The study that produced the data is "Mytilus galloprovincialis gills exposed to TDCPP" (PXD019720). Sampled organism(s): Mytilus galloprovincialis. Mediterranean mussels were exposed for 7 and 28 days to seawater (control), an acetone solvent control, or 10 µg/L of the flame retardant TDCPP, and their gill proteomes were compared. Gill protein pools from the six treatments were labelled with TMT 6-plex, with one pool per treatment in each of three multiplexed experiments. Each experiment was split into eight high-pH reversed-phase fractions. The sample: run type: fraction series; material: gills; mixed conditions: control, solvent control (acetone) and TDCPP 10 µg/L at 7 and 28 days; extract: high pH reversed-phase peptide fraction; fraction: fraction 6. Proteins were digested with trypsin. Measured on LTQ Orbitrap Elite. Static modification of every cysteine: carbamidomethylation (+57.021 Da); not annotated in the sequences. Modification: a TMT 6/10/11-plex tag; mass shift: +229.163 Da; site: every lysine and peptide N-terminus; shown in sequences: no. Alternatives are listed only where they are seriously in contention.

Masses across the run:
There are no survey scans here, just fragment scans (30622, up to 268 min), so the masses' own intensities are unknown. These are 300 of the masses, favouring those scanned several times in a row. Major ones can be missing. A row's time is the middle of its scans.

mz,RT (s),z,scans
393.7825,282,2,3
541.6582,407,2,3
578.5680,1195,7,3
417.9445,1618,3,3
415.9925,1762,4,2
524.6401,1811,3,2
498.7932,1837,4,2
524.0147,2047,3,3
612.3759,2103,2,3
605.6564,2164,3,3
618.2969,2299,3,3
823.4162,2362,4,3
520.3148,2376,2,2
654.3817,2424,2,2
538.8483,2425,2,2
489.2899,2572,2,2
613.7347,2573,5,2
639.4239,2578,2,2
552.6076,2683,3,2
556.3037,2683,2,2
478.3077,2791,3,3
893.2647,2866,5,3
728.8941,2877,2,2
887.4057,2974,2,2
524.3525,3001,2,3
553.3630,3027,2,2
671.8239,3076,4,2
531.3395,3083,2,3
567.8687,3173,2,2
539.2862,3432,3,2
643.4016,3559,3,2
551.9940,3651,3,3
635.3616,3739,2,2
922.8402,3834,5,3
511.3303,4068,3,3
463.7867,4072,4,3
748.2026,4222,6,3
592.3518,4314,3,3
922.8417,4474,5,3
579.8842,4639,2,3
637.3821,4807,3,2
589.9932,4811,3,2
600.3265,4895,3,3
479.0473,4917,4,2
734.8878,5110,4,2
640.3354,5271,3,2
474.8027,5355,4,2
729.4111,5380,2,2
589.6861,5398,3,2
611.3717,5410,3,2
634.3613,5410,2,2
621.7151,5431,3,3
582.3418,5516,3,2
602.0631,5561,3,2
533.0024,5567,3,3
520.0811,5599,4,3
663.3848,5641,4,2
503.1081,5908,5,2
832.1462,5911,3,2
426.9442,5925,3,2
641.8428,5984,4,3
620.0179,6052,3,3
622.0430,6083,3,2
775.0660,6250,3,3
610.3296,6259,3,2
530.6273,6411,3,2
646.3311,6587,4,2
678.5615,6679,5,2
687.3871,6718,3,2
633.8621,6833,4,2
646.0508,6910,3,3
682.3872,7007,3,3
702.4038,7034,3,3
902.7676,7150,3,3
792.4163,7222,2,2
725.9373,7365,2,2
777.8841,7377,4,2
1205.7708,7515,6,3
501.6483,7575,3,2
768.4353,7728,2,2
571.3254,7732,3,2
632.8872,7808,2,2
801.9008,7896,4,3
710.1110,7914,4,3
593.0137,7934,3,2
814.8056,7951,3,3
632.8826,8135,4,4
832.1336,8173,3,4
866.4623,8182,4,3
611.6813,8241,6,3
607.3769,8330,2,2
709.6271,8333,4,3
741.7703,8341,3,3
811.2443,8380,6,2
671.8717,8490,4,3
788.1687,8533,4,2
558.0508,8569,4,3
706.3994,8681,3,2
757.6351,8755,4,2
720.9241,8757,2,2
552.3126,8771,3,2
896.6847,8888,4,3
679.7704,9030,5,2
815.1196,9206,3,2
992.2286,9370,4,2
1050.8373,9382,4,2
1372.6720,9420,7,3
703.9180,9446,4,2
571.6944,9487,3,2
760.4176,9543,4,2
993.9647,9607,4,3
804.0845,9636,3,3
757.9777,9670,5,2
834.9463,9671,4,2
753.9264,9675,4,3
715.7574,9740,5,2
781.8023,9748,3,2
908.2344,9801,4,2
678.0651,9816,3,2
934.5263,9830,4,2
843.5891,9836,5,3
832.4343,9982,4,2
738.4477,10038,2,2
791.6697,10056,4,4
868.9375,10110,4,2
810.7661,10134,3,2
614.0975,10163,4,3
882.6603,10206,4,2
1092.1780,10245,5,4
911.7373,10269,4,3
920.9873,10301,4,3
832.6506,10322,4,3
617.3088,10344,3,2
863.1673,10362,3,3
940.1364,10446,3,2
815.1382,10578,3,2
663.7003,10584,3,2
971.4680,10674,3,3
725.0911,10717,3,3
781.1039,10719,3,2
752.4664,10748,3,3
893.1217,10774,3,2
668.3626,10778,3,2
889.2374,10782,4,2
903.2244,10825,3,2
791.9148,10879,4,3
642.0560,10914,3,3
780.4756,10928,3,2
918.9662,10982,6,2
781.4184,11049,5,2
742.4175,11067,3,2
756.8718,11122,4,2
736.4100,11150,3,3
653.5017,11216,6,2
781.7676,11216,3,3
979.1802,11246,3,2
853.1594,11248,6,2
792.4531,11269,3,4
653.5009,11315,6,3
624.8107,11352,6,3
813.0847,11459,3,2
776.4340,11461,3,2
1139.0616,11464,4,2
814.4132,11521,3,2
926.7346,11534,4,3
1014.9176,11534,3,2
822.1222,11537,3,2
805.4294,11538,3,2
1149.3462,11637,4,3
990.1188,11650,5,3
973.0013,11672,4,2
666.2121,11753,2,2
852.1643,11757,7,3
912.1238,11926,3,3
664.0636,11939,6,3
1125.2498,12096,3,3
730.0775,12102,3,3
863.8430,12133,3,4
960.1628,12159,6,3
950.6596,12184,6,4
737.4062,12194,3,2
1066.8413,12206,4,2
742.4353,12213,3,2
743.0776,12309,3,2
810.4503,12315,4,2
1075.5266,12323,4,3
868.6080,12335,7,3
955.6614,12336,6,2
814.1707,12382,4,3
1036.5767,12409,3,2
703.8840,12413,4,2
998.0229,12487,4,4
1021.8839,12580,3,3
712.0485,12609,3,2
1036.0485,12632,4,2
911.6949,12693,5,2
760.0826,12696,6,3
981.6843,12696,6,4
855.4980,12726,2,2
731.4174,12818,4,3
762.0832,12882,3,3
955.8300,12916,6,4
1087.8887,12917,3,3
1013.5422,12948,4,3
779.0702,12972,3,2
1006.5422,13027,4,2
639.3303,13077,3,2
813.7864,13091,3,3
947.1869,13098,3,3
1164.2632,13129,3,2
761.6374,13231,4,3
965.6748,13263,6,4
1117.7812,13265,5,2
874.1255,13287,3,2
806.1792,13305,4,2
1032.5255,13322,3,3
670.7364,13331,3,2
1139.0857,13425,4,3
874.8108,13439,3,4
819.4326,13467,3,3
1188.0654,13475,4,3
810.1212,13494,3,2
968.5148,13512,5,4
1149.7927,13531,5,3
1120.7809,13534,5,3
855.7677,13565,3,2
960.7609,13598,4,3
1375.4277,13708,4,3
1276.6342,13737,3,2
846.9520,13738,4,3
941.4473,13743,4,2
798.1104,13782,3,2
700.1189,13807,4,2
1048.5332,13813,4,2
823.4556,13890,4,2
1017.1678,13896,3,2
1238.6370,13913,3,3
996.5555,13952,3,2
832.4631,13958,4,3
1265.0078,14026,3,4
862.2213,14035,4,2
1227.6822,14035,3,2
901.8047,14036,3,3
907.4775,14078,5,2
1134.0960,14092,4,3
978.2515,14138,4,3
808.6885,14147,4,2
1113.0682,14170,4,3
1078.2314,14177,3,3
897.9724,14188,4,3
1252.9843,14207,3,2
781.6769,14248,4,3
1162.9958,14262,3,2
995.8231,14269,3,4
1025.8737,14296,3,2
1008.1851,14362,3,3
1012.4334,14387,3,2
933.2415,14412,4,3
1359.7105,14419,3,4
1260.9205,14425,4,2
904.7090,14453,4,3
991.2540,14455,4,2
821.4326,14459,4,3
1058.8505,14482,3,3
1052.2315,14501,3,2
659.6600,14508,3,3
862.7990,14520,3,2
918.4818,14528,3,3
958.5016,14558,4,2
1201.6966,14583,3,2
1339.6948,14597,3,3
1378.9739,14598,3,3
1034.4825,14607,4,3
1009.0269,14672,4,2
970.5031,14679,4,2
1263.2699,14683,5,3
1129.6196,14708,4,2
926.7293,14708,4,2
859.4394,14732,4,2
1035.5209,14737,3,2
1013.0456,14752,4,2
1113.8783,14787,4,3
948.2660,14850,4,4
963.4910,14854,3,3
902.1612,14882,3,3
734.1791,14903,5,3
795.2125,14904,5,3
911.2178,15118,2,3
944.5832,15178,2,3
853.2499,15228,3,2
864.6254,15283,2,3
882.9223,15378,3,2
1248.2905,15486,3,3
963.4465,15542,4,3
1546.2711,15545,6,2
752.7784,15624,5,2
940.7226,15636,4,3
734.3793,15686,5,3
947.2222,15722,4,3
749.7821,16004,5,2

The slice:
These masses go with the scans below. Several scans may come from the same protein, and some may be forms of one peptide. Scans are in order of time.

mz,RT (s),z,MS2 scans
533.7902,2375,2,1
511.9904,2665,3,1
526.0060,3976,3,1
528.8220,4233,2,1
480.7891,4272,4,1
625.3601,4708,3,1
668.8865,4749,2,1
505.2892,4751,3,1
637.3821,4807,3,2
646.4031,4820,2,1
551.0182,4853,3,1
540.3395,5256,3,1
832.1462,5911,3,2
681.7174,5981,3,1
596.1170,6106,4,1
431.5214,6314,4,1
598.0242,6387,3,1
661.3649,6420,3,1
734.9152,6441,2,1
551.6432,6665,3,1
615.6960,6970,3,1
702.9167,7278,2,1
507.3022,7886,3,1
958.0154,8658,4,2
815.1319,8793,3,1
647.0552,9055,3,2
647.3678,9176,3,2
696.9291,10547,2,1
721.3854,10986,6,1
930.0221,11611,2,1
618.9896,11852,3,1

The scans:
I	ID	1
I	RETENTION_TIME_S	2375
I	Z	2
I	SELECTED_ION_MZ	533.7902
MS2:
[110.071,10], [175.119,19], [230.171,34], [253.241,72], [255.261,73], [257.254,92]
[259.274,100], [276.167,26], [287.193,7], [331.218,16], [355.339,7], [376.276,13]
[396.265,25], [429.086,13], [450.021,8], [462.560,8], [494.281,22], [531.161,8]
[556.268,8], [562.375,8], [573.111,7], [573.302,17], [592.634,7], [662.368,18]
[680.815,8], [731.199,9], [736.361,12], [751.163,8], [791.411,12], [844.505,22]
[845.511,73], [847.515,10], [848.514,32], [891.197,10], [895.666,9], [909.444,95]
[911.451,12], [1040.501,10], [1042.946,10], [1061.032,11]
Candidates: {"TYPAETR": "high"}
Interpreted peaks: 175.119 = y1+ +R; 276.167 = y2+ +T; 573.302 = y5+ +PAE; 736.361 = y6+ +Y; 331.218 = b1+ +T; 494.281 = b2+ +Y; 662.368 = b4+ +PA; 791.411 = b5+ +E; 556.268 = y5-NH3+; 230.171 = tag ion

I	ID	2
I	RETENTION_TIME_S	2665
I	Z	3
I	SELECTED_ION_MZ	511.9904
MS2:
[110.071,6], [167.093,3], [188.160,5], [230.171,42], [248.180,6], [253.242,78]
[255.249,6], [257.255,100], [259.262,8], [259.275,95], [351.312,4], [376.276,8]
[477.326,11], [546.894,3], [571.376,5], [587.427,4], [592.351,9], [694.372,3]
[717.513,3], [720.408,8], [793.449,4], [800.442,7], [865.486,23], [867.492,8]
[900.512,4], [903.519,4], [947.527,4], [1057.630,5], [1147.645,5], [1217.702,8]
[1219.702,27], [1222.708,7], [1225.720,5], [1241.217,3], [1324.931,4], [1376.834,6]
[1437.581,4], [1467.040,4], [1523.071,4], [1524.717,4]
Candidates: {"KQVQDTK": "fairly high"}
Interpreted peaks: 376.276 = y1+ +K; 477.326 = y2+ +T; 592.351 = y3+ +D; 720.408 = y4+ +Q; 947.527 = y6+ +QV; 587.427 = b1+ +K; 1057.630 = b5+; 230.171 = tag ion

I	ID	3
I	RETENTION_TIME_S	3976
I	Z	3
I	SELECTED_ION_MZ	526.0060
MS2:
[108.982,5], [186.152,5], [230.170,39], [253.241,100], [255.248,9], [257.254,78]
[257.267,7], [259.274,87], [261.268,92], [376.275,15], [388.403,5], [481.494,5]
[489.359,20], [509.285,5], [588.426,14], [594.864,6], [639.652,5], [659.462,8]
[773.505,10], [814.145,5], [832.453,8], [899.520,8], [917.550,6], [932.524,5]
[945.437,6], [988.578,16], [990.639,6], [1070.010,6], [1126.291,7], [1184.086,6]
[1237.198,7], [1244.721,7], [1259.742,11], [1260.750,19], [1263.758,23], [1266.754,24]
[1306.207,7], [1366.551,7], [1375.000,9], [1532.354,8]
Candidates: {"SKENAVLK": "fairly high"}
Interpreted peaks: 376.275 = y1+ +K; 489.359 = y2+ +L; 588.426 = y3+ +V; 659.462 = y4+ +A; 773.505 = y5+ +N; 917.550 = b4+; 988.578 = b5+ +A; 230.170 = tag ion

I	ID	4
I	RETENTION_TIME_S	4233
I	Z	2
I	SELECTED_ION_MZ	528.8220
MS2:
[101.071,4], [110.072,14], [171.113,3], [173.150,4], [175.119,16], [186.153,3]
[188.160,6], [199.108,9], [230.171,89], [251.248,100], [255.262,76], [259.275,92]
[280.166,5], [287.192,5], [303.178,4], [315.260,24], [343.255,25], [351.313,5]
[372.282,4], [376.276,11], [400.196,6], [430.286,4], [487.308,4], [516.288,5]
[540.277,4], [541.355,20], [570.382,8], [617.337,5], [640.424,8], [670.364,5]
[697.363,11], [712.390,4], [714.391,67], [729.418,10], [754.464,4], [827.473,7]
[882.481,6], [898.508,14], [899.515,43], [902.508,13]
Candidates: {"LPTVNQR": "high"}
Interpreted peaks: 175.119 = y1+ +R; 303.178 = y2+ +Q; 516.288 = y4+ +VN; 617.337 = y5+ +T; 714.391 = y6+ +P; 343.255 = b1+ +L; 541.355 = b3+ +PT; 640.424 = b4+ +V; 754.464 = b5+ +N; 400.196 = y3-NH3+; 697.363 = y6-NH3+; 315.260 = a1+; 540.277 = int PTVNQ; 101.071 = Q immonium; 230.171 = tag ion

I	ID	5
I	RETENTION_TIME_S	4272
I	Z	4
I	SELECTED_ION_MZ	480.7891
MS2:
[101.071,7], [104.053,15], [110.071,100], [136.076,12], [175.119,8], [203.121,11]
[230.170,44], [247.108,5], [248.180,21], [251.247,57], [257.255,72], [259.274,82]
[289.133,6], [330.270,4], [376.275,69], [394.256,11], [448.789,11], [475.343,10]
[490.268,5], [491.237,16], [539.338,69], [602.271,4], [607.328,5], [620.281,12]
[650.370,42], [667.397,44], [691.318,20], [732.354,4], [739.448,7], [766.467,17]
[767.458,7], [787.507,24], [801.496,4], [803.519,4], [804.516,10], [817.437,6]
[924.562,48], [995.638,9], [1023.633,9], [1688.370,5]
Candidates: {"KAEHVMVQYK": "high"}
Interpreted peaks: 376.275 = y1+ +K; 539.338 = y2+ +Y; 667.397 = y3+ +Q; 766.467 = y4+ +V; 787.507 = b3+ +KAE; 394.256 = b3++; 924.562 = b4+ +H; 1023.633 = b5+ +V; 650.370 = y3-NH3+; 995.638 = a5+; 101.071 = Q immonium; 104.053 = M immonium; 110.071 = H immonium; 136.076 = Y immonium; 230.170 = tag ion

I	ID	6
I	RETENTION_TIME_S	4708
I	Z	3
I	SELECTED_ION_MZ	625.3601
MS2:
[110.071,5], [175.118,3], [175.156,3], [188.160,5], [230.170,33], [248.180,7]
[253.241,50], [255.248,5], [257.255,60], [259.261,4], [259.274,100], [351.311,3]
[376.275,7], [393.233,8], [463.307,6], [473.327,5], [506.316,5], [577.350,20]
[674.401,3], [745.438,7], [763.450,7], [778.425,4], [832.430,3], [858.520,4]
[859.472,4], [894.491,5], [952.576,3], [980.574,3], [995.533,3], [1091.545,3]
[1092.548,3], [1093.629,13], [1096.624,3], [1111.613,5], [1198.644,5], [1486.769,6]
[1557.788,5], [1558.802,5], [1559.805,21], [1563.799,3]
Candidates: {"KYETMSVNSK": "medium"}
Interpreted peaks: 376.275 = y1+ +K; 463.307 = y2+ +S; 577.350 = y3+ +N; 763.450 = y5+ +SV; 894.491 = y6+ +M; 995.533 = y7+ +T; 980.574 = b4+; 1111.613 = b5+ +M; 1198.644 = b6+ +S; 745.438 = y5-H2O+; 230.170 = tag ion

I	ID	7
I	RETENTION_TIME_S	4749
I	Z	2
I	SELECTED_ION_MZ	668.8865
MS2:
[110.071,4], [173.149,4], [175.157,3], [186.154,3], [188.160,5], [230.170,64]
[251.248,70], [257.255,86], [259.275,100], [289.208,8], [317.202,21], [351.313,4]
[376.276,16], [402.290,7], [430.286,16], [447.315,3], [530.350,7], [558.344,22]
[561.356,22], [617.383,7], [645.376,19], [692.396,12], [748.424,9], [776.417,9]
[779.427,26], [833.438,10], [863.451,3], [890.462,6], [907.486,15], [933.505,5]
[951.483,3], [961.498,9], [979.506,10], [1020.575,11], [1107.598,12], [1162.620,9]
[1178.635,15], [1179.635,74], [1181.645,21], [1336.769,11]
Candidates: {"SLQSMGQK": "high"}
Interpreted peaks: 376.276 = y1+ +K; 561.356 = y3+ +GQ; 692.396 = y4+ +M; 779.427 = y5+ +S; 907.486 = y6+ +Q; 1020.575 = y7+ +L; 317.202 = b1+ +S; 430.286 = b2+ +L; 558.344 = b3+ +Q; 645.376 = b4+ +S; 776.417 = b5+ +M; 833.438 = b6+ +G; 961.498 = b7+ +Q; 890.462 = y6-NH3+; 289.208 = a1+; 402.290 = a2+; 530.350 = a3+; 617.383 = a4+; 748.424 = a5+; 933.505 = a7+; 1336.769 = parent+; 230.170 = tag ion

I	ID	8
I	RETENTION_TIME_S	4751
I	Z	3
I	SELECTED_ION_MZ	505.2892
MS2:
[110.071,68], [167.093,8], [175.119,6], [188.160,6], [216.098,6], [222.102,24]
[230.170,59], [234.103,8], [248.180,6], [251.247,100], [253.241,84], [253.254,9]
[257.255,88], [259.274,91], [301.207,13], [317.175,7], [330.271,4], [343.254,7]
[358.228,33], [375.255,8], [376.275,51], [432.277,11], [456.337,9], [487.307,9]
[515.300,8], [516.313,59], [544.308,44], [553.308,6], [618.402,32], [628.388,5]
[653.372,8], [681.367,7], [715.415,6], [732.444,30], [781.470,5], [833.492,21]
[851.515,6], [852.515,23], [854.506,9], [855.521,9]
Candidates: {"AGWHTNLEK": "high"}
Interpreted peaks: 376.275 = y1+ +K; 618.402 = y3+ +LE; 732.444 = y4+ +N; 833.492 = y5+ +T; 301.207 = b1+ +A; 358.228 = b2+ +G; 544.308 = b3+ +W; 681.367 = b4+ +H; 487.307 = y2-H2O+; 715.415 = y4-NH3+; 516.313 = a3+; 653.372 = a4+; 110.071 = H immonium; 230.170 = tag ion

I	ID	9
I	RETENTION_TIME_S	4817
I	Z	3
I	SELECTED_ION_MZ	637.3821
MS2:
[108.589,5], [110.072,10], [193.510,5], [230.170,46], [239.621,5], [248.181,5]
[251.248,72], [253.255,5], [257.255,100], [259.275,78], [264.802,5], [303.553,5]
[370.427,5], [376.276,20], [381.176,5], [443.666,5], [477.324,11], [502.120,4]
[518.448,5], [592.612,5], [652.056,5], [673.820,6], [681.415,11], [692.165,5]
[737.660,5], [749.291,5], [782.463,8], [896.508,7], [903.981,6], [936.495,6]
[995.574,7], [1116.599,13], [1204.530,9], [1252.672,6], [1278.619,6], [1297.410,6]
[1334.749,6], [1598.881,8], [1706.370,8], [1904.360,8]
Candidates: {"AKEQVNTGFTK": "fairly high"}
Interpreted peaks: 376.276 = y1+ +K; 477.324 = y2+ +T; 681.415 = y4+ +GF; 782.463 = y5+ +T; 896.508 = y6+ +N; 995.574 = y7+ +V; 1252.672 = y9+ +EQ; 230.170 = tag ion

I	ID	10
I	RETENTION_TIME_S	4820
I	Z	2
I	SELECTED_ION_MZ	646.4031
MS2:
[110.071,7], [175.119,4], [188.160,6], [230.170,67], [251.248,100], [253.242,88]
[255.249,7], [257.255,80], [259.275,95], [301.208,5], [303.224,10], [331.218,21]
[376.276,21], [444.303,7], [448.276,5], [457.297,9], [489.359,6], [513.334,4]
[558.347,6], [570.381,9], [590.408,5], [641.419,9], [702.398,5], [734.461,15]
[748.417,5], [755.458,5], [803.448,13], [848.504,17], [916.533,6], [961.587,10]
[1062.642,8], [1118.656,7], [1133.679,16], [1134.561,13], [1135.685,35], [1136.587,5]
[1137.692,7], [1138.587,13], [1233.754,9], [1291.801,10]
Candidates: {"TINSGTLK": "high"}
Interpreted peaks: 376.276 = y1+ +K; 489.359 = y2+ +L; 590.408 = y3+ +T; 734.461 = y5+ +SG; 848.504 = y6+ +N; 961.587 = y7+ +I; 331.218 = b1+ +T; 444.303 = b2+ +I; 558.347 = b3+ +N; 702.398 = b5+ +SG; 803.448 = b6+ +T; 916.533 = b7+ +L; 303.224 = a1+; 1291.801 = parent+; 230.170 = tag ion

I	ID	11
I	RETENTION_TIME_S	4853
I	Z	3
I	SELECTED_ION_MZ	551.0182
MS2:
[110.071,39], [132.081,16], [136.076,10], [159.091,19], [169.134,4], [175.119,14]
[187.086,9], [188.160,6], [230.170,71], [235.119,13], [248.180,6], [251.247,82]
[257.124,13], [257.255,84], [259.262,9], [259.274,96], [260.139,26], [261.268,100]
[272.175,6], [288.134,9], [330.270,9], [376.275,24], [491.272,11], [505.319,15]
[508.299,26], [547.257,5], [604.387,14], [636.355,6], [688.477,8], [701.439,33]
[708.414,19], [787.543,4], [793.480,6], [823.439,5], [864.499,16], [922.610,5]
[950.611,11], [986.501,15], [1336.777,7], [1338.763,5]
Candidates: {"KTVYPVEK": "high"}
Interpreted peaks: 376.275 = y1+ +K; 505.319 = y2+ +E; 604.387 = y3+ +V; 701.439 = y4+ +P; 864.499 = y5+ +Y; 688.477 = b2+ +KT; 787.543 = b3+ +V; 950.611 = b4+ +Y; 922.610 = a4+; 136.076 = Y immonium; 230.170 = tag ion

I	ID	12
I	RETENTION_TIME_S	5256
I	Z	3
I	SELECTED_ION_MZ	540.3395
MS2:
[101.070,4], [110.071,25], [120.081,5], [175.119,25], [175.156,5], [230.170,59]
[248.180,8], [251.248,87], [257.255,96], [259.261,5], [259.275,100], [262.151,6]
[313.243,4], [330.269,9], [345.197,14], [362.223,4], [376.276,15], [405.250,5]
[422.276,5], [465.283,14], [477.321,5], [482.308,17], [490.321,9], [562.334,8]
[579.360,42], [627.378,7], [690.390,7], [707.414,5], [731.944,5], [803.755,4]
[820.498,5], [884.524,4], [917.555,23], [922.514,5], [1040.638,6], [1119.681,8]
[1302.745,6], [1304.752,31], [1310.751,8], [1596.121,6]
Candidates: {"DKPLQPPPLR": "high"}
Interpreted peaks: 175.119 = y1+ +R; 482.308 = y4+ +PPL; 579.360 = y5+ +P; 707.414 = y6+ +Q; 820.498 = y7+ +L; 917.555 = y8+ +P; 345.197 = b1+ +D; 465.283 = y4-NH3+; 562.334 = y5-NH3+; 690.390 = y6-NH3+; 1119.681 = b6-H2O+; 405.250 = int PPPL; 101.070 = Q immonium; 230.170 = tag ion

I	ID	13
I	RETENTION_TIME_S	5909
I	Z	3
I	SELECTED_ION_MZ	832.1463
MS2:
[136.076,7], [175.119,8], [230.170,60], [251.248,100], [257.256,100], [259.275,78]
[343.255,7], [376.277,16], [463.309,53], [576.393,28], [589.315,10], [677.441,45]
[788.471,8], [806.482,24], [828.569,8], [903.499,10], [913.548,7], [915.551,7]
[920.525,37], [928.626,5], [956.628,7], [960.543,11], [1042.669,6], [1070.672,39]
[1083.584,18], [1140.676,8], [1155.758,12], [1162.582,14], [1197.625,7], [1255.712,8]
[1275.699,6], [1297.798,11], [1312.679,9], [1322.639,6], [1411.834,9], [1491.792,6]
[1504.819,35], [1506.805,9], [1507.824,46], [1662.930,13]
Candidates: {"LKQQNINNYNETISK": "high"}
Interpreted peaks: 376.277 = y1+ +K; 463.309 = y2+ +S; 576.393 = y3+ +I; 677.441 = y4+ +T; 806.482 = y5+ +E; 920.525 = y6+ +N; 1083.584 = y7+ +Y; 1197.625 = y8+ +N; 343.255 = b1+ +L; 828.569 = b3+ +KQ; 956.628 = b4+ +Q; 1070.672 = b5+ +N; 1297.798 = b7+ +IN; 1411.834 = b8+ +N; 788.471 = y5-H2O+; 903.499 = y6-NH3+; 136.076 = Y immonium; 230.170 = tag ion

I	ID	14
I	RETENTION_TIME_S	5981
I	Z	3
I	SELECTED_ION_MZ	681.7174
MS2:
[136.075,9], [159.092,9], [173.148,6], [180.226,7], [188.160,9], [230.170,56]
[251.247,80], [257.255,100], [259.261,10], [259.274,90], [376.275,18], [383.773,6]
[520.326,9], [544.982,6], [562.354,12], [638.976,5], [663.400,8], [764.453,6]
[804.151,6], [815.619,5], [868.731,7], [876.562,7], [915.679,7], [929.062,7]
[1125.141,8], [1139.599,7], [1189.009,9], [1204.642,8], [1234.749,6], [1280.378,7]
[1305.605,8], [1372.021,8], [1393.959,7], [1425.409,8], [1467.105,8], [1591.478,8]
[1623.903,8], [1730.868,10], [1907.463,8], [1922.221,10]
Candidates: {"TKSEPDYTTWK": "fairly high"}
Interpreted peaks: 376.275 = y1+ +K; 562.354 = y2+ +W; 663.400 = y3+ +T; 764.453 = y4+ +T; 1139.599 = y7+ +PDY; 136.075 = Y immonium; 159.092 = W immonium; 230.170 = tag ion

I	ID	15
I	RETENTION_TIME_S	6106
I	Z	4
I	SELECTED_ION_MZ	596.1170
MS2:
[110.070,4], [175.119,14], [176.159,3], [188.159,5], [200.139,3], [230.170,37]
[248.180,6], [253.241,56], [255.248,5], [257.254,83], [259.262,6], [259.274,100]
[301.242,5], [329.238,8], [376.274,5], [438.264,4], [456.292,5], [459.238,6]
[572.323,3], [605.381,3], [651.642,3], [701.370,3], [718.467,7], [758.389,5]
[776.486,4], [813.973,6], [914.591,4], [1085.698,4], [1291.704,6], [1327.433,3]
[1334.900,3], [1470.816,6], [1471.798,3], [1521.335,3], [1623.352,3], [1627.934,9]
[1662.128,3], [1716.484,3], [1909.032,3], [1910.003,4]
Candidates: {"VIYLKEEDKEAK": "fairly high"}
Interpreted peaks: 376.274 = y1+ +K; 329.238 = b1+ +V; 605.381 = b3+ +IY; 718.467 = b4+ +L; 301.242 = a1+; 230.170 = tag ion

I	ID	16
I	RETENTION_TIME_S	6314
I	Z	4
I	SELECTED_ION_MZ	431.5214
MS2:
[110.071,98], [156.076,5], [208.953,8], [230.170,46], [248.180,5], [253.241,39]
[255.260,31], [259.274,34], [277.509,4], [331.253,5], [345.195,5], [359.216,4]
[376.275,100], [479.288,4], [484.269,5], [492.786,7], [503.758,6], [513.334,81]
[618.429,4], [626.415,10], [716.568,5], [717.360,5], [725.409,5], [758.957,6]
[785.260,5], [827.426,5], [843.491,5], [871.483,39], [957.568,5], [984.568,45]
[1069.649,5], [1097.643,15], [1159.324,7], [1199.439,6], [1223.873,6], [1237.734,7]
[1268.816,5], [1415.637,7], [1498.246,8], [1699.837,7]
Candidates: {"DRLQELIIHK": "high"}
Interpreted peaks: 376.275 = y1+ +K; 513.334 = y2+ +H; 626.415 = y3+ +I; 345.195 = b1+ +D; 871.483 = b5+; 984.568 = b6+ +L; 492.786 = b6++; 1097.643 = b7+ +I; 484.269 = b2-NH3+; 725.409 = b4-NH3+; 843.491 = a5+; 1069.649 = a7+; 110.071 = H immonium; 230.170 = tag ion

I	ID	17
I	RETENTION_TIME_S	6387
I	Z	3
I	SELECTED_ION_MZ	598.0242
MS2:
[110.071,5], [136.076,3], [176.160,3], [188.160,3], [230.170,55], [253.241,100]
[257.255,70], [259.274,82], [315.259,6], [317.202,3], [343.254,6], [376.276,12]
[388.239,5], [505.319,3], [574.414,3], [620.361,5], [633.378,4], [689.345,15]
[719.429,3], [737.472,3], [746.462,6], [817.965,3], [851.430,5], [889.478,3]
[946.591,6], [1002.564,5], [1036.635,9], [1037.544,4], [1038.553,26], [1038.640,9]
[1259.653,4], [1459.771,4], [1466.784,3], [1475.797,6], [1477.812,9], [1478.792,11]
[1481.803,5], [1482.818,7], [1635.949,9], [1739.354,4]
Candidates: {"SAWDKLQEK": "fairly high"}
Interpreted peaks: 376.276 = y1+ +K; 505.319 = y2+ +E; 633.378 = y3+ +Q; 746.462 = y4+ +L; 317.202 = b1+ +S; 388.239 = b2+ +A; 689.345 = b4+ +WD; 230.170 = tag ion

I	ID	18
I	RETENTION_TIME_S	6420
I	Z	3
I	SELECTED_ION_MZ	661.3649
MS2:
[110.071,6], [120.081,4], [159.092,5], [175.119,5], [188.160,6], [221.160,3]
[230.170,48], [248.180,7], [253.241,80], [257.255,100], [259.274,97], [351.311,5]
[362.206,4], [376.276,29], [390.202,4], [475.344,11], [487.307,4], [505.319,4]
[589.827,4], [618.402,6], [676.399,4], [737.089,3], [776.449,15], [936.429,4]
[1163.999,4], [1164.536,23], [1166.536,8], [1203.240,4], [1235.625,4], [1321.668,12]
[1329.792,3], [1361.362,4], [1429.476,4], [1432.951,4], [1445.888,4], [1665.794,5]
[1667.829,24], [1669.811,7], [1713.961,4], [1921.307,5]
Candidates: {"CKGCEIDWVK": "fairly high"}
Interpreted peaks: 376.276 = y1+ +K; 475.344 = y2+ +V; 776.449 = y4+ +DW; 1235.625 = y8+; 390.202 = b1+ +C; 1321.668 = b7+; 362.206 = a1+; 159.092 = W immonium; 230.170 = tag ion

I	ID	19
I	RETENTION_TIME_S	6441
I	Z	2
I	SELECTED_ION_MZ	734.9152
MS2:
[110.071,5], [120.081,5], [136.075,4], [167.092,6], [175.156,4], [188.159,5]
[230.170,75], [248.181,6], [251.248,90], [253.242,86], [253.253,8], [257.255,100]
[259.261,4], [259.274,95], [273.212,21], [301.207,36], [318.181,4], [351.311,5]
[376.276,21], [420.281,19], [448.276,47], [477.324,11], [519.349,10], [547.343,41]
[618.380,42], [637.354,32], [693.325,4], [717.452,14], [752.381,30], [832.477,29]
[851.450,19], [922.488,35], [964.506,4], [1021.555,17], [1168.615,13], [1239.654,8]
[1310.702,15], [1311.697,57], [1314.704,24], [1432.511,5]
Candidates: {"AFVAVDCTK": "high"}
Interpreted peaks: 376.276 = y1+ +K; 477.324 = y2+ +T; 637.354 = y3+ +C; 752.381 = y4+ +D; 851.450 = y5+ +V; 922.488 = y6+ +A; 1021.555 = y7+ +V; 1168.615 = y8+ +F; 301.207 = b1+ +A; 448.276 = b2+ +F; 547.343 = b3+ +V; 618.380 = b4+ +A; 717.452 = b5+ +V; 832.477 = b6+ +D; 273.212 = a1+; 420.281 = a2+; 519.349 = a3+; 318.181 = int FVA; 120.081 = F immonium; 230.170 = tag ion

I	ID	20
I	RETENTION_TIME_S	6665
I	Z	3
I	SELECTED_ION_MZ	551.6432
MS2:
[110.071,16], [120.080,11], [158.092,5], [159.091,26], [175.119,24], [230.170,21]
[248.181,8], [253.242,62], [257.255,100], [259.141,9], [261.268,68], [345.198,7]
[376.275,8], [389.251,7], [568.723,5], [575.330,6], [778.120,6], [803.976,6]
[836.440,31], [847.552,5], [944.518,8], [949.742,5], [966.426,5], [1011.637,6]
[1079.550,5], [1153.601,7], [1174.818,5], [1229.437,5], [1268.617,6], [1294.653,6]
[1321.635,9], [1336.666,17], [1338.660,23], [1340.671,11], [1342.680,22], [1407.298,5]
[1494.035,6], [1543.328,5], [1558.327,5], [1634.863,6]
Candidates: {"DKDNFWITR": "high"}
Interpreted peaks: 175.119 = y1+ +R; 389.251 = y3+ +IT; 575.330 = y4+ +W; 836.440 = y6+ +NF; 345.198 = b1+ +D; 158.092 = y1-NH3+; 259.141 = y2-NH3+; 120.080 = F immonium; 159.091 = W immonium; 230.170 = tag ion

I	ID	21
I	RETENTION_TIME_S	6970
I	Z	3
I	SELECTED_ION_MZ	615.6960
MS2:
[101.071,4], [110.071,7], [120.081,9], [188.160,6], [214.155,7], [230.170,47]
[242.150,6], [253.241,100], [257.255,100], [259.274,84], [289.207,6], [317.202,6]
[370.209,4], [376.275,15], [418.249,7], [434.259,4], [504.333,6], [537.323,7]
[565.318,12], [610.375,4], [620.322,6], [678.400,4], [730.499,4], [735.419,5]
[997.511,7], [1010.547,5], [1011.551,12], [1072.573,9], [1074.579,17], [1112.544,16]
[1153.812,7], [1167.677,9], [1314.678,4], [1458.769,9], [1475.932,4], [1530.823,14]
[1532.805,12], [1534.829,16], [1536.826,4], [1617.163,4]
Candidates: {"STFIGFDDKK": "high"}
Interpreted peaks: 376.275 = y1+ +K; 1167.677 = y6+; 317.202 = b1+ +S; 418.249 = b2+ +T; 565.318 = b3+ +F; 678.400 = b4+ +I; 735.419 = b5+ +G; 997.511 = b7+ +FD; 1112.544 = b8+ +D; 289.207 = a1+; 537.323 = a3+; 120.081 = F immonium; 230.170 = tag ion

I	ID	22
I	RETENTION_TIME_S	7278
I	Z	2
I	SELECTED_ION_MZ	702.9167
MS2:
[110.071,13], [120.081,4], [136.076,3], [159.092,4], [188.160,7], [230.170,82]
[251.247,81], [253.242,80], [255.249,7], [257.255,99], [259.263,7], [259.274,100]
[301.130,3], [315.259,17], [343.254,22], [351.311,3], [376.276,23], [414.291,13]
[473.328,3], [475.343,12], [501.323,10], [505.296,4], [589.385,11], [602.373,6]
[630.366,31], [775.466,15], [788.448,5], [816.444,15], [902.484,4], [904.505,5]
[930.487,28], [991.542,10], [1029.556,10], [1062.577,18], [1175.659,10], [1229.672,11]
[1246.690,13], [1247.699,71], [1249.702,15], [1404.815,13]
Candidates: {"LASEWNVK": "high"}
Interpreted peaks: 376.276 = y1+ +K; 475.343 = y2+ +V; 589.385 = y3+ +N; 775.466 = y4+ +W; 904.505 = y5+ +E; 991.542 = y6+ +S; 1062.577 = y7+ +A; 343.254 = b1+ +L; 414.291 = b2+ +A; 501.323 = b3+ +S; 630.366 = b4+ +E; 816.444 = b5+ +W; 930.487 = b6+ +N; 1029.556 = b7+ +V; 315.259 = a1+; 473.328 = a3+; 602.373 = a4+; 788.448 = a5+; 1404.815 = parent+; 159.092 = W immonium; 230.170 = tag ion

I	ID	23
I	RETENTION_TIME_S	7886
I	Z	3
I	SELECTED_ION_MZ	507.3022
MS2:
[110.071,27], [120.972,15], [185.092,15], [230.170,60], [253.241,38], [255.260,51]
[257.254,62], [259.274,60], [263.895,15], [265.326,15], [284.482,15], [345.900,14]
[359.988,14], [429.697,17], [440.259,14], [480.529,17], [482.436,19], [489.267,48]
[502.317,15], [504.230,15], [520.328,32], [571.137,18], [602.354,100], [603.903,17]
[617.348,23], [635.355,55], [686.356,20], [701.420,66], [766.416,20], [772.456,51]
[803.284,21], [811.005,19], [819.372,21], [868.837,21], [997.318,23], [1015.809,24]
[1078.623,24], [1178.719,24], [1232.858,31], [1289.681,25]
Candidates: {"VCLVAIDGSK": "high"}
Interpreted peaks: 520.328 = y3+ +GSK; 635.355 = y4+ +D; 489.267 = b2+ +VC; 602.354 = b3+ +L; 701.420 = b4+ +V; 772.456 = b5+ +A; 502.317 = y3-H2O+; 617.348 = y4-H2O+; 230.170 = tag ion

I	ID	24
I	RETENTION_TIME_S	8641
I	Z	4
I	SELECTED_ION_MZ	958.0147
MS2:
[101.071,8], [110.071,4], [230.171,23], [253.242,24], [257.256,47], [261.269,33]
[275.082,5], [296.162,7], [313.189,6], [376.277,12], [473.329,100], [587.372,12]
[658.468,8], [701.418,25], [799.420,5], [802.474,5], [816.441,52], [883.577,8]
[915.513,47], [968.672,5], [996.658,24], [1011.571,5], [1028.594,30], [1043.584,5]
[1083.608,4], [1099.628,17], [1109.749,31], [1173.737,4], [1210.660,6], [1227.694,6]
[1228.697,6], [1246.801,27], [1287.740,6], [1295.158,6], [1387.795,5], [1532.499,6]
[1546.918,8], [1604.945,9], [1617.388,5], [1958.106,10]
Candidates: {"AKPQILHGGWGPEQQCGGELQALVDNNPK": "high"}
Interpreted peaks: 376.277 = y1+ +K; 473.329 = y2+ +P; 587.372 = y3+ +N; 701.418 = y4+ +N; 816.441 = y5+ +D; 915.513 = y6+ +V; 1028.594 = y7+ +L; 1099.628 = y8+ +A; 1227.694 = y9+ +Q; 658.468 = b2+ +AK; 883.577 = b4+ +PQ; 996.658 = b5+ +I; 1109.749 = b6+ +L; 1246.801 = b7+ +H; 1546.918 = b10+ +GGW; 802.474 = b11++ +G; 1958.106 = b14+ +PEQ; 1043.584 = b15++ +Q; 799.420 = y5-NH3+; 1011.571 = y7-NH3+; 1210.660 = y9-NH3+; 968.672 = a5+; 275.082 = int CGG; 313.189 = int LQA; 101.071 = Q immonium; 110.071 = H immonium; 230.171 = tag ion; 1228.697 = y9+ M+1

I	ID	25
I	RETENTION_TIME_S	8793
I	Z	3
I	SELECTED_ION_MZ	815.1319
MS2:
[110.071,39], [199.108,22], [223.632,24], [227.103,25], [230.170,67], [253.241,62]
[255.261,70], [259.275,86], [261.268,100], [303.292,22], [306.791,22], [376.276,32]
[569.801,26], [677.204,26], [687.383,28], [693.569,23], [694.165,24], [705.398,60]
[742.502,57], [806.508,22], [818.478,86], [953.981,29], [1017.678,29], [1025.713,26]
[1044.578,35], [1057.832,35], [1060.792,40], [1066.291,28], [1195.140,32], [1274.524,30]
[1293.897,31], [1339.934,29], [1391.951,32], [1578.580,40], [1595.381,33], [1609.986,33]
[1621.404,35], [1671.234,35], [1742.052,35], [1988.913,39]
Candidates: {"STVSTIPEIASASNNPGVLK": "fairly high"}
Interpreted peaks: 376.276 = y1+ +K; 742.502 = y5+; 705.398 = b5+; 818.478 = b6+ +I; 1044.578 = b8+ +PE; 687.383 = b5-H2O+; 230.170 = tag ion

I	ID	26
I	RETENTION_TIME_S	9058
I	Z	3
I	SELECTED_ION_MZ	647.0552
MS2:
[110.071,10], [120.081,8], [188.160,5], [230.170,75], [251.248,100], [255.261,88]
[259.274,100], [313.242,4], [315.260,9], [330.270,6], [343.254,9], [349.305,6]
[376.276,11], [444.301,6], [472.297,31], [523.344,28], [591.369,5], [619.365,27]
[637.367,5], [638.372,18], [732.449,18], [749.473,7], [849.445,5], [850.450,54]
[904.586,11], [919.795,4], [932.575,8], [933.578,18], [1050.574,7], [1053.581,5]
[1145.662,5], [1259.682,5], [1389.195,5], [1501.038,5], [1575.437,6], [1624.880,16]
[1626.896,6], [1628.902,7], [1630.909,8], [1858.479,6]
Candidates: {"LEFIKPDDFK": "high"}
Interpreted peaks: 376.276 = y1+ +K; 523.344 = y2+ +F; 638.372 = y3+ +D; 850.450 = y5+ +PD; 343.254 = b1+ +L; 472.297 = b2+ +E; 619.365 = b3+ +F; 732.449 = b4+ +I; 315.260 = a1+; 444.301 = a2+; 591.369 = a3+; 120.081 = F immonium; 230.170 = tag ion

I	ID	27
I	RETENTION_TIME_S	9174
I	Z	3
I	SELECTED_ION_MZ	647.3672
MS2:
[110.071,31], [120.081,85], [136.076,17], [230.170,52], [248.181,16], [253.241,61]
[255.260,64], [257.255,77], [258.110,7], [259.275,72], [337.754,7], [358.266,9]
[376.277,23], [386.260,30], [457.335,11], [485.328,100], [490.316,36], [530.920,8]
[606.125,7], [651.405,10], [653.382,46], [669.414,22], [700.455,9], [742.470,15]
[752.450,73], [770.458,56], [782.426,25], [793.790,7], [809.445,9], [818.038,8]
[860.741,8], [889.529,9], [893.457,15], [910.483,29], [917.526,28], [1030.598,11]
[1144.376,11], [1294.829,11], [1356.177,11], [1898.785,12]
Candidates: {"GVVPSTFLQEYNK": "high"}
Interpreted peaks: 376.277 = y1+ +K; 490.316 = y2+ +N; 653.382 = y3+ +Y; 782.426 = y4+ +E; 910.483 = y5+ +Q; 386.260 = b2+ +GV; 485.328 = b3+ +V; 669.414 = b5+ +PS; 770.458 = b6+ +T; 917.526 = b7+ +F; 1030.598 = b8+ +L; 893.457 = y5-NH3+; 651.405 = b5-H2O+; 752.450 = b6-H2O+; 358.266 = a2+; 457.335 = a3+; 742.470 = a6+; 889.529 = a7+; 258.110 = int QE; 120.081 = F immonium; 136.076 = Y immonium; 230.170 = tag ion

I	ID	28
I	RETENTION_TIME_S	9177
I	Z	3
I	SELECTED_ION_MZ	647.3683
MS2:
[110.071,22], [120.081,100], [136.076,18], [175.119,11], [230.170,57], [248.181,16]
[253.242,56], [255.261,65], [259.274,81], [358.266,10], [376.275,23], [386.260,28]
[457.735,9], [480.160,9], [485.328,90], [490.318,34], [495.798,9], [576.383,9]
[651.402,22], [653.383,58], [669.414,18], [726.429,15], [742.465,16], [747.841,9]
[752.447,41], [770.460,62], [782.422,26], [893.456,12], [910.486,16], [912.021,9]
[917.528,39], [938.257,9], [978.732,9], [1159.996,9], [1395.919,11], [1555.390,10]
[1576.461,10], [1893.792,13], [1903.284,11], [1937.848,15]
Same precursor as scan 27 and at about the same time. The peaks in common include that scan's b5+, b6+, b7+, y1+, y2+, y3+, y4+ and y5+.
Candidates: {"GVVPSTFLQEYNK": "high"}
Interpreted peaks: 376.275 = y1+ +K; 490.318 = y2+ +N; 653.383 = y3+ +Y; 782.422 = y4+ +E; 910.486 = y5+ +Q; 386.260 = b2+ +GV; 485.328 = b3+ +V; 669.414 = b5+ +PS; 770.460 = b6+ +T; 917.528 = b7+ +F; 893.456 = y5-NH3+; 651.402 = b5-H2O+; 752.447 = b6-H2O+; 358.266 = a2+; 742.465 = a6+; 120.081 = F immonium; 136.076 = Y immonium; 230.170 = tag ion

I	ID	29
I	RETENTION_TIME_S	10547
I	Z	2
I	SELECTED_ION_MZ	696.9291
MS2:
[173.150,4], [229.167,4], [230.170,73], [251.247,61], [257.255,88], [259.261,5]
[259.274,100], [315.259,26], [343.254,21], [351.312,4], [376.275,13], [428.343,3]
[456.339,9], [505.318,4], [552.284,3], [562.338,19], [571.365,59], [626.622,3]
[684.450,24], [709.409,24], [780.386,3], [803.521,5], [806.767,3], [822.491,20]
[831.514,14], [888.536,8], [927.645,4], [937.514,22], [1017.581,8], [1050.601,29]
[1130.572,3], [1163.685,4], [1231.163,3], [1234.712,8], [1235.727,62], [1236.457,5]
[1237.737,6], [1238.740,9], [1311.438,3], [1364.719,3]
Candidates: {"IIDLFGEK": "high"}
Interpreted peaks: 376.275 = y1+ +K; 505.318 = y2+ +E; 562.338 = y3+ +G; 709.409 = y4+ +F; 822.491 = y5+ +L; 937.514 = y6+ +D; 1050.601 = y7+ +I; 343.254 = b1+ +I; 456.339 = b2+ +I; 571.365 = b3+ +D; 684.450 = b4+ +L; 831.514 = b5+ +F; 888.536 = b6+ +G; 1017.581 = b7+ +E; 315.259 = a1+; 428.343 = a2+; 803.521 = a5+; 230.170 = tag ion

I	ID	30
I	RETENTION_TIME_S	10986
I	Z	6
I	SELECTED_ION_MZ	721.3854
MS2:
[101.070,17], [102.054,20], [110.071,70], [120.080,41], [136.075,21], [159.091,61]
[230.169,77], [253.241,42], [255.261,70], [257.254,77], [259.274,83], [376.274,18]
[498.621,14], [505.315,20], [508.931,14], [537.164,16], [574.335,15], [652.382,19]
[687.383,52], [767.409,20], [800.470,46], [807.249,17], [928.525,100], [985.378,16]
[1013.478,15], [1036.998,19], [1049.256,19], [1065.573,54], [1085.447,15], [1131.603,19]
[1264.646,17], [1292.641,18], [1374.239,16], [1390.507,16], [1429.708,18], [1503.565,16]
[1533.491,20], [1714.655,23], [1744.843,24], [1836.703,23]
Candidates: {"TINELQHHIDVDFTKDEIQDWYKDFEK": "fairly high"}
Interpreted peaks: 376.274 = y1+ +K; 505.315 = y2+ +E; 652.382 = y3+ +F; 767.409 = y4+ +D; 687.383 = b4+; 800.470 = b5+ +L; 928.525 = b6+ +Q; 1065.573 = b7+ +H; 574.335 = int TKD; 101.070 = Q immonium; 102.054 = E immonium; 110.071 = H immonium; 120.080 = F immonium; 136.075 = Y immonium; 159.091 = W immonium; 230.169 = tag ion

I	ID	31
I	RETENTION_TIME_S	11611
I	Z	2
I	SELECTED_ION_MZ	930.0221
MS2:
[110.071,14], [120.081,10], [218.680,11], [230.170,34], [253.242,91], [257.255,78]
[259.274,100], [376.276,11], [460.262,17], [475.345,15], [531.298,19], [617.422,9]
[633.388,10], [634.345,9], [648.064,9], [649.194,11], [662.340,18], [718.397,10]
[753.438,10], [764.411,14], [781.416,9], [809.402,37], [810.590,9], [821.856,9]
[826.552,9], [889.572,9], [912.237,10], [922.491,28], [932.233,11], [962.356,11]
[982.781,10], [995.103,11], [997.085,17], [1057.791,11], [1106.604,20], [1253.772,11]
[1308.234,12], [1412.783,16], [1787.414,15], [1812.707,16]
Candidates: {"TEAMFLLAYDVK": "high"}
Interpreted peaks: 376.276 = y1+ +K; 475.345 = y2+ +V; 753.438 = y4+ +YD; 460.262 = b2+ +TE; 531.298 = b3+ +A; 662.340 = b4+ +M; 809.402 = b5+ +F; 922.491 = b6+ +L; 1106.604 = b8+ +LA; 634.345 = a4+; 781.416 = a5+; 120.081 = F immonium; 230.170 = tag ion

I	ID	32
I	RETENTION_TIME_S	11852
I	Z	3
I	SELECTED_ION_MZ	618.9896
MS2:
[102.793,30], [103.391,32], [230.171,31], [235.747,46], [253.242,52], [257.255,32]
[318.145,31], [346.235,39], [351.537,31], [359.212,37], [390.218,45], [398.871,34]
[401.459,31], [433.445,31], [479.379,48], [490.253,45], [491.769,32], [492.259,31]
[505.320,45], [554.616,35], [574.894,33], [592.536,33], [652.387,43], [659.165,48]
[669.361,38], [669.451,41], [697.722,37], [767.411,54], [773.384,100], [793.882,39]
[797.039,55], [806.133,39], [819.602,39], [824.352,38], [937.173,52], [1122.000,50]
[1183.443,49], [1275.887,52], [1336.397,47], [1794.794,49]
Candidates: {"EMPWLAMDFEK": "high"}
Interpreted peaks: 505.320 = y2+ +EK; 652.387 = y3+ +F; 767.411 = y4+ +D; 359.212 = b1+ +E; 490.253 = b2+ +M; 773.384 = b4+ +PW; 230.171 = tag ion

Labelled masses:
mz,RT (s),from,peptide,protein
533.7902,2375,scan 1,TYPAETR,EF-hand domain-containing protein (A0A8B6DN95)
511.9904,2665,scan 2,KQVQDTK,Ubiquitin-conjugating enzyme E2 R (A0A8B6ED43)
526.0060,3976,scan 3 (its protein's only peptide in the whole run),SKENAVLK,Death domain-containing protein (A0A8B6EY39) (rests on one peptide)
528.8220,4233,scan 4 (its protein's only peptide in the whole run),LPTVNQR,Mitochondrial import receptor subunit TOM20 (A0A8B6EPX9) (rests on one peptide)
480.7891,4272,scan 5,KAEHVMVQYK,UspA domain-containing protein (A0A8B6DM95)
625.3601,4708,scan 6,KYETMSVNSK (uncertain),-
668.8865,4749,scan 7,SLQSMGQK,SH3 domain-containing protein (A0A8B6HA24)
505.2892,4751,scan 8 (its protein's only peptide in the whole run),AGWHTNLEK,Uncharacterized protein (A0A8B6FAY2) (rests on one peptide)
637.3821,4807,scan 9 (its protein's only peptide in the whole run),AKEQVNTGFTK,Protein kinase domain-containing protein (A0A8B6GFR8) (rests on one peptide)
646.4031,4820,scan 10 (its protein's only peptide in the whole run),TINSGTLK,S-phase kinase-associated protein 1 (A0A8B6GBX1) (rests on one peptide)
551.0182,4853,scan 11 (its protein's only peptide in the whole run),KTVYPVEK,Uncharacterized protein (A0A8B6HN42) (rests on one peptide)
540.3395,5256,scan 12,DKPLQPPPLR,Adenylate/nucleoside-diphosphate kinase (A0A8B6FU46)
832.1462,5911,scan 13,LKQQNINNYNETISK,SH3 domain-containing protein (A0A8B6HA24)
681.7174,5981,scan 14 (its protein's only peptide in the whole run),TKSEPDYTTWK,Nocturnin (A0A8B6D3C4) (rests on one peptide)
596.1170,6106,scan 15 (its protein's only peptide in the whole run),VIYLKEEDKEAK,Nuclear autoantigenic sperm protein (A0A8B6DVF7) (rests on one peptide)
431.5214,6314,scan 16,DRLQELIIHK,Adenylate/nucleoside-diphosphate kinase (A0A8B6FU46)
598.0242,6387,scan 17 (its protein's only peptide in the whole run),SAWDKLQEK,Tetraspanin (A0A8B6F9D7) (rests on one peptide)
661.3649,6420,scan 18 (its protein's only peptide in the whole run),CKGCEIDWVK,Nucleosome assembly protein 1-like 1 (A0A8B6DP34) (rests on one peptide)
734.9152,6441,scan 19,AFVAVDCTK,"Protein disulfide isomerase family A, member 5 (A0A8B6H751)"
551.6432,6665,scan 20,DKDNFWITR,Actin-related protein 2 (A0A8B6EGI0)
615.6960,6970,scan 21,STFIGFDDKK,Uncharacterized protein (A0A8B6E1M7)
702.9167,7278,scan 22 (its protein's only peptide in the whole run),LASEWNVK,Ras homolog enriched in brain (A0A8B6BFI8) (rests on one peptide)
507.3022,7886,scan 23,VCLVAIDGSK,UspA domain-containing protein (A0A8B6DM95)
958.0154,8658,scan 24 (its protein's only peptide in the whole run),AKPQILHGGWGPEQQCGGELQALVDNNPK,Cystatin domain-containing protein (A0A8B6CU16) (rests on one peptide)
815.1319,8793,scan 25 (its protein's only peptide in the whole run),STVSTIPEIASASNNPGVLK,PH domain-containing protein (A0A8B6G8F8) (rests on one peptide)
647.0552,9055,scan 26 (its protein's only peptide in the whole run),LEFIKPDDFK,2-oxoisovalerate dehydrogenase subunit alpha (A0A8B6FVV4) (rests on one peptide)
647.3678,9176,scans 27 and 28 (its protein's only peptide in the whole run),GVVPSTFLQEYNK,Nephrocystin-1 (A0A8B6HGC3) (rests on one peptide)
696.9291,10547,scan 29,IIDLFGEK,protein-disulfide reductase (A0A8B6C4N8)
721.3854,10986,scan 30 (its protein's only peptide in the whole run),TINELQHHIDVDFTKDEIQDWYKDFEK,Neurocalcin delta (A0A8B6G7I8) (rests on one peptide)
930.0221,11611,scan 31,TEAMFLLAYDVK,Uncharacterized protein (A0A8B6E1M7)
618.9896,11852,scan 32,EMPWLAMDFEK,protein-disulfide reductase (A0A8B6C4N8)

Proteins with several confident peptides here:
- Scans 5 and 23: 2 peptides of UspA domain-containing protein (MGAL_10B078756, A0A8B6DM95). These scans cover residues 11-20 and 77-86 of its 109 residues.
- Scans 7 and 13: 2 peptides of SH3 domain-containing protein (MGAL_10B073607, A0A8B6HA24). These scans cover residues 112-126 and 425-432 of its 916 residues.
- Scans 12 and 16: 2 peptides of Adenylate/nucleoside-diphosphate kinase (MGAL_10B006334, A0A8B6FU46). These scans cover residues 425-434 and 465-474 of its 1372 residues.
- Scans 21 and 31: 2 peptides of Uncharacterized protein (MGAL_10B080772, A0A8B6E1M7). These scans cover residues 49-60 and 120-129 of its 218 residues.
- Scans 29 and 32: 2 peptides of protein-disulfide reductase (MGAL_10B069306, A0A8B6C4N8). These scans cover residues 4-11 and 230-240 of its 459 residues.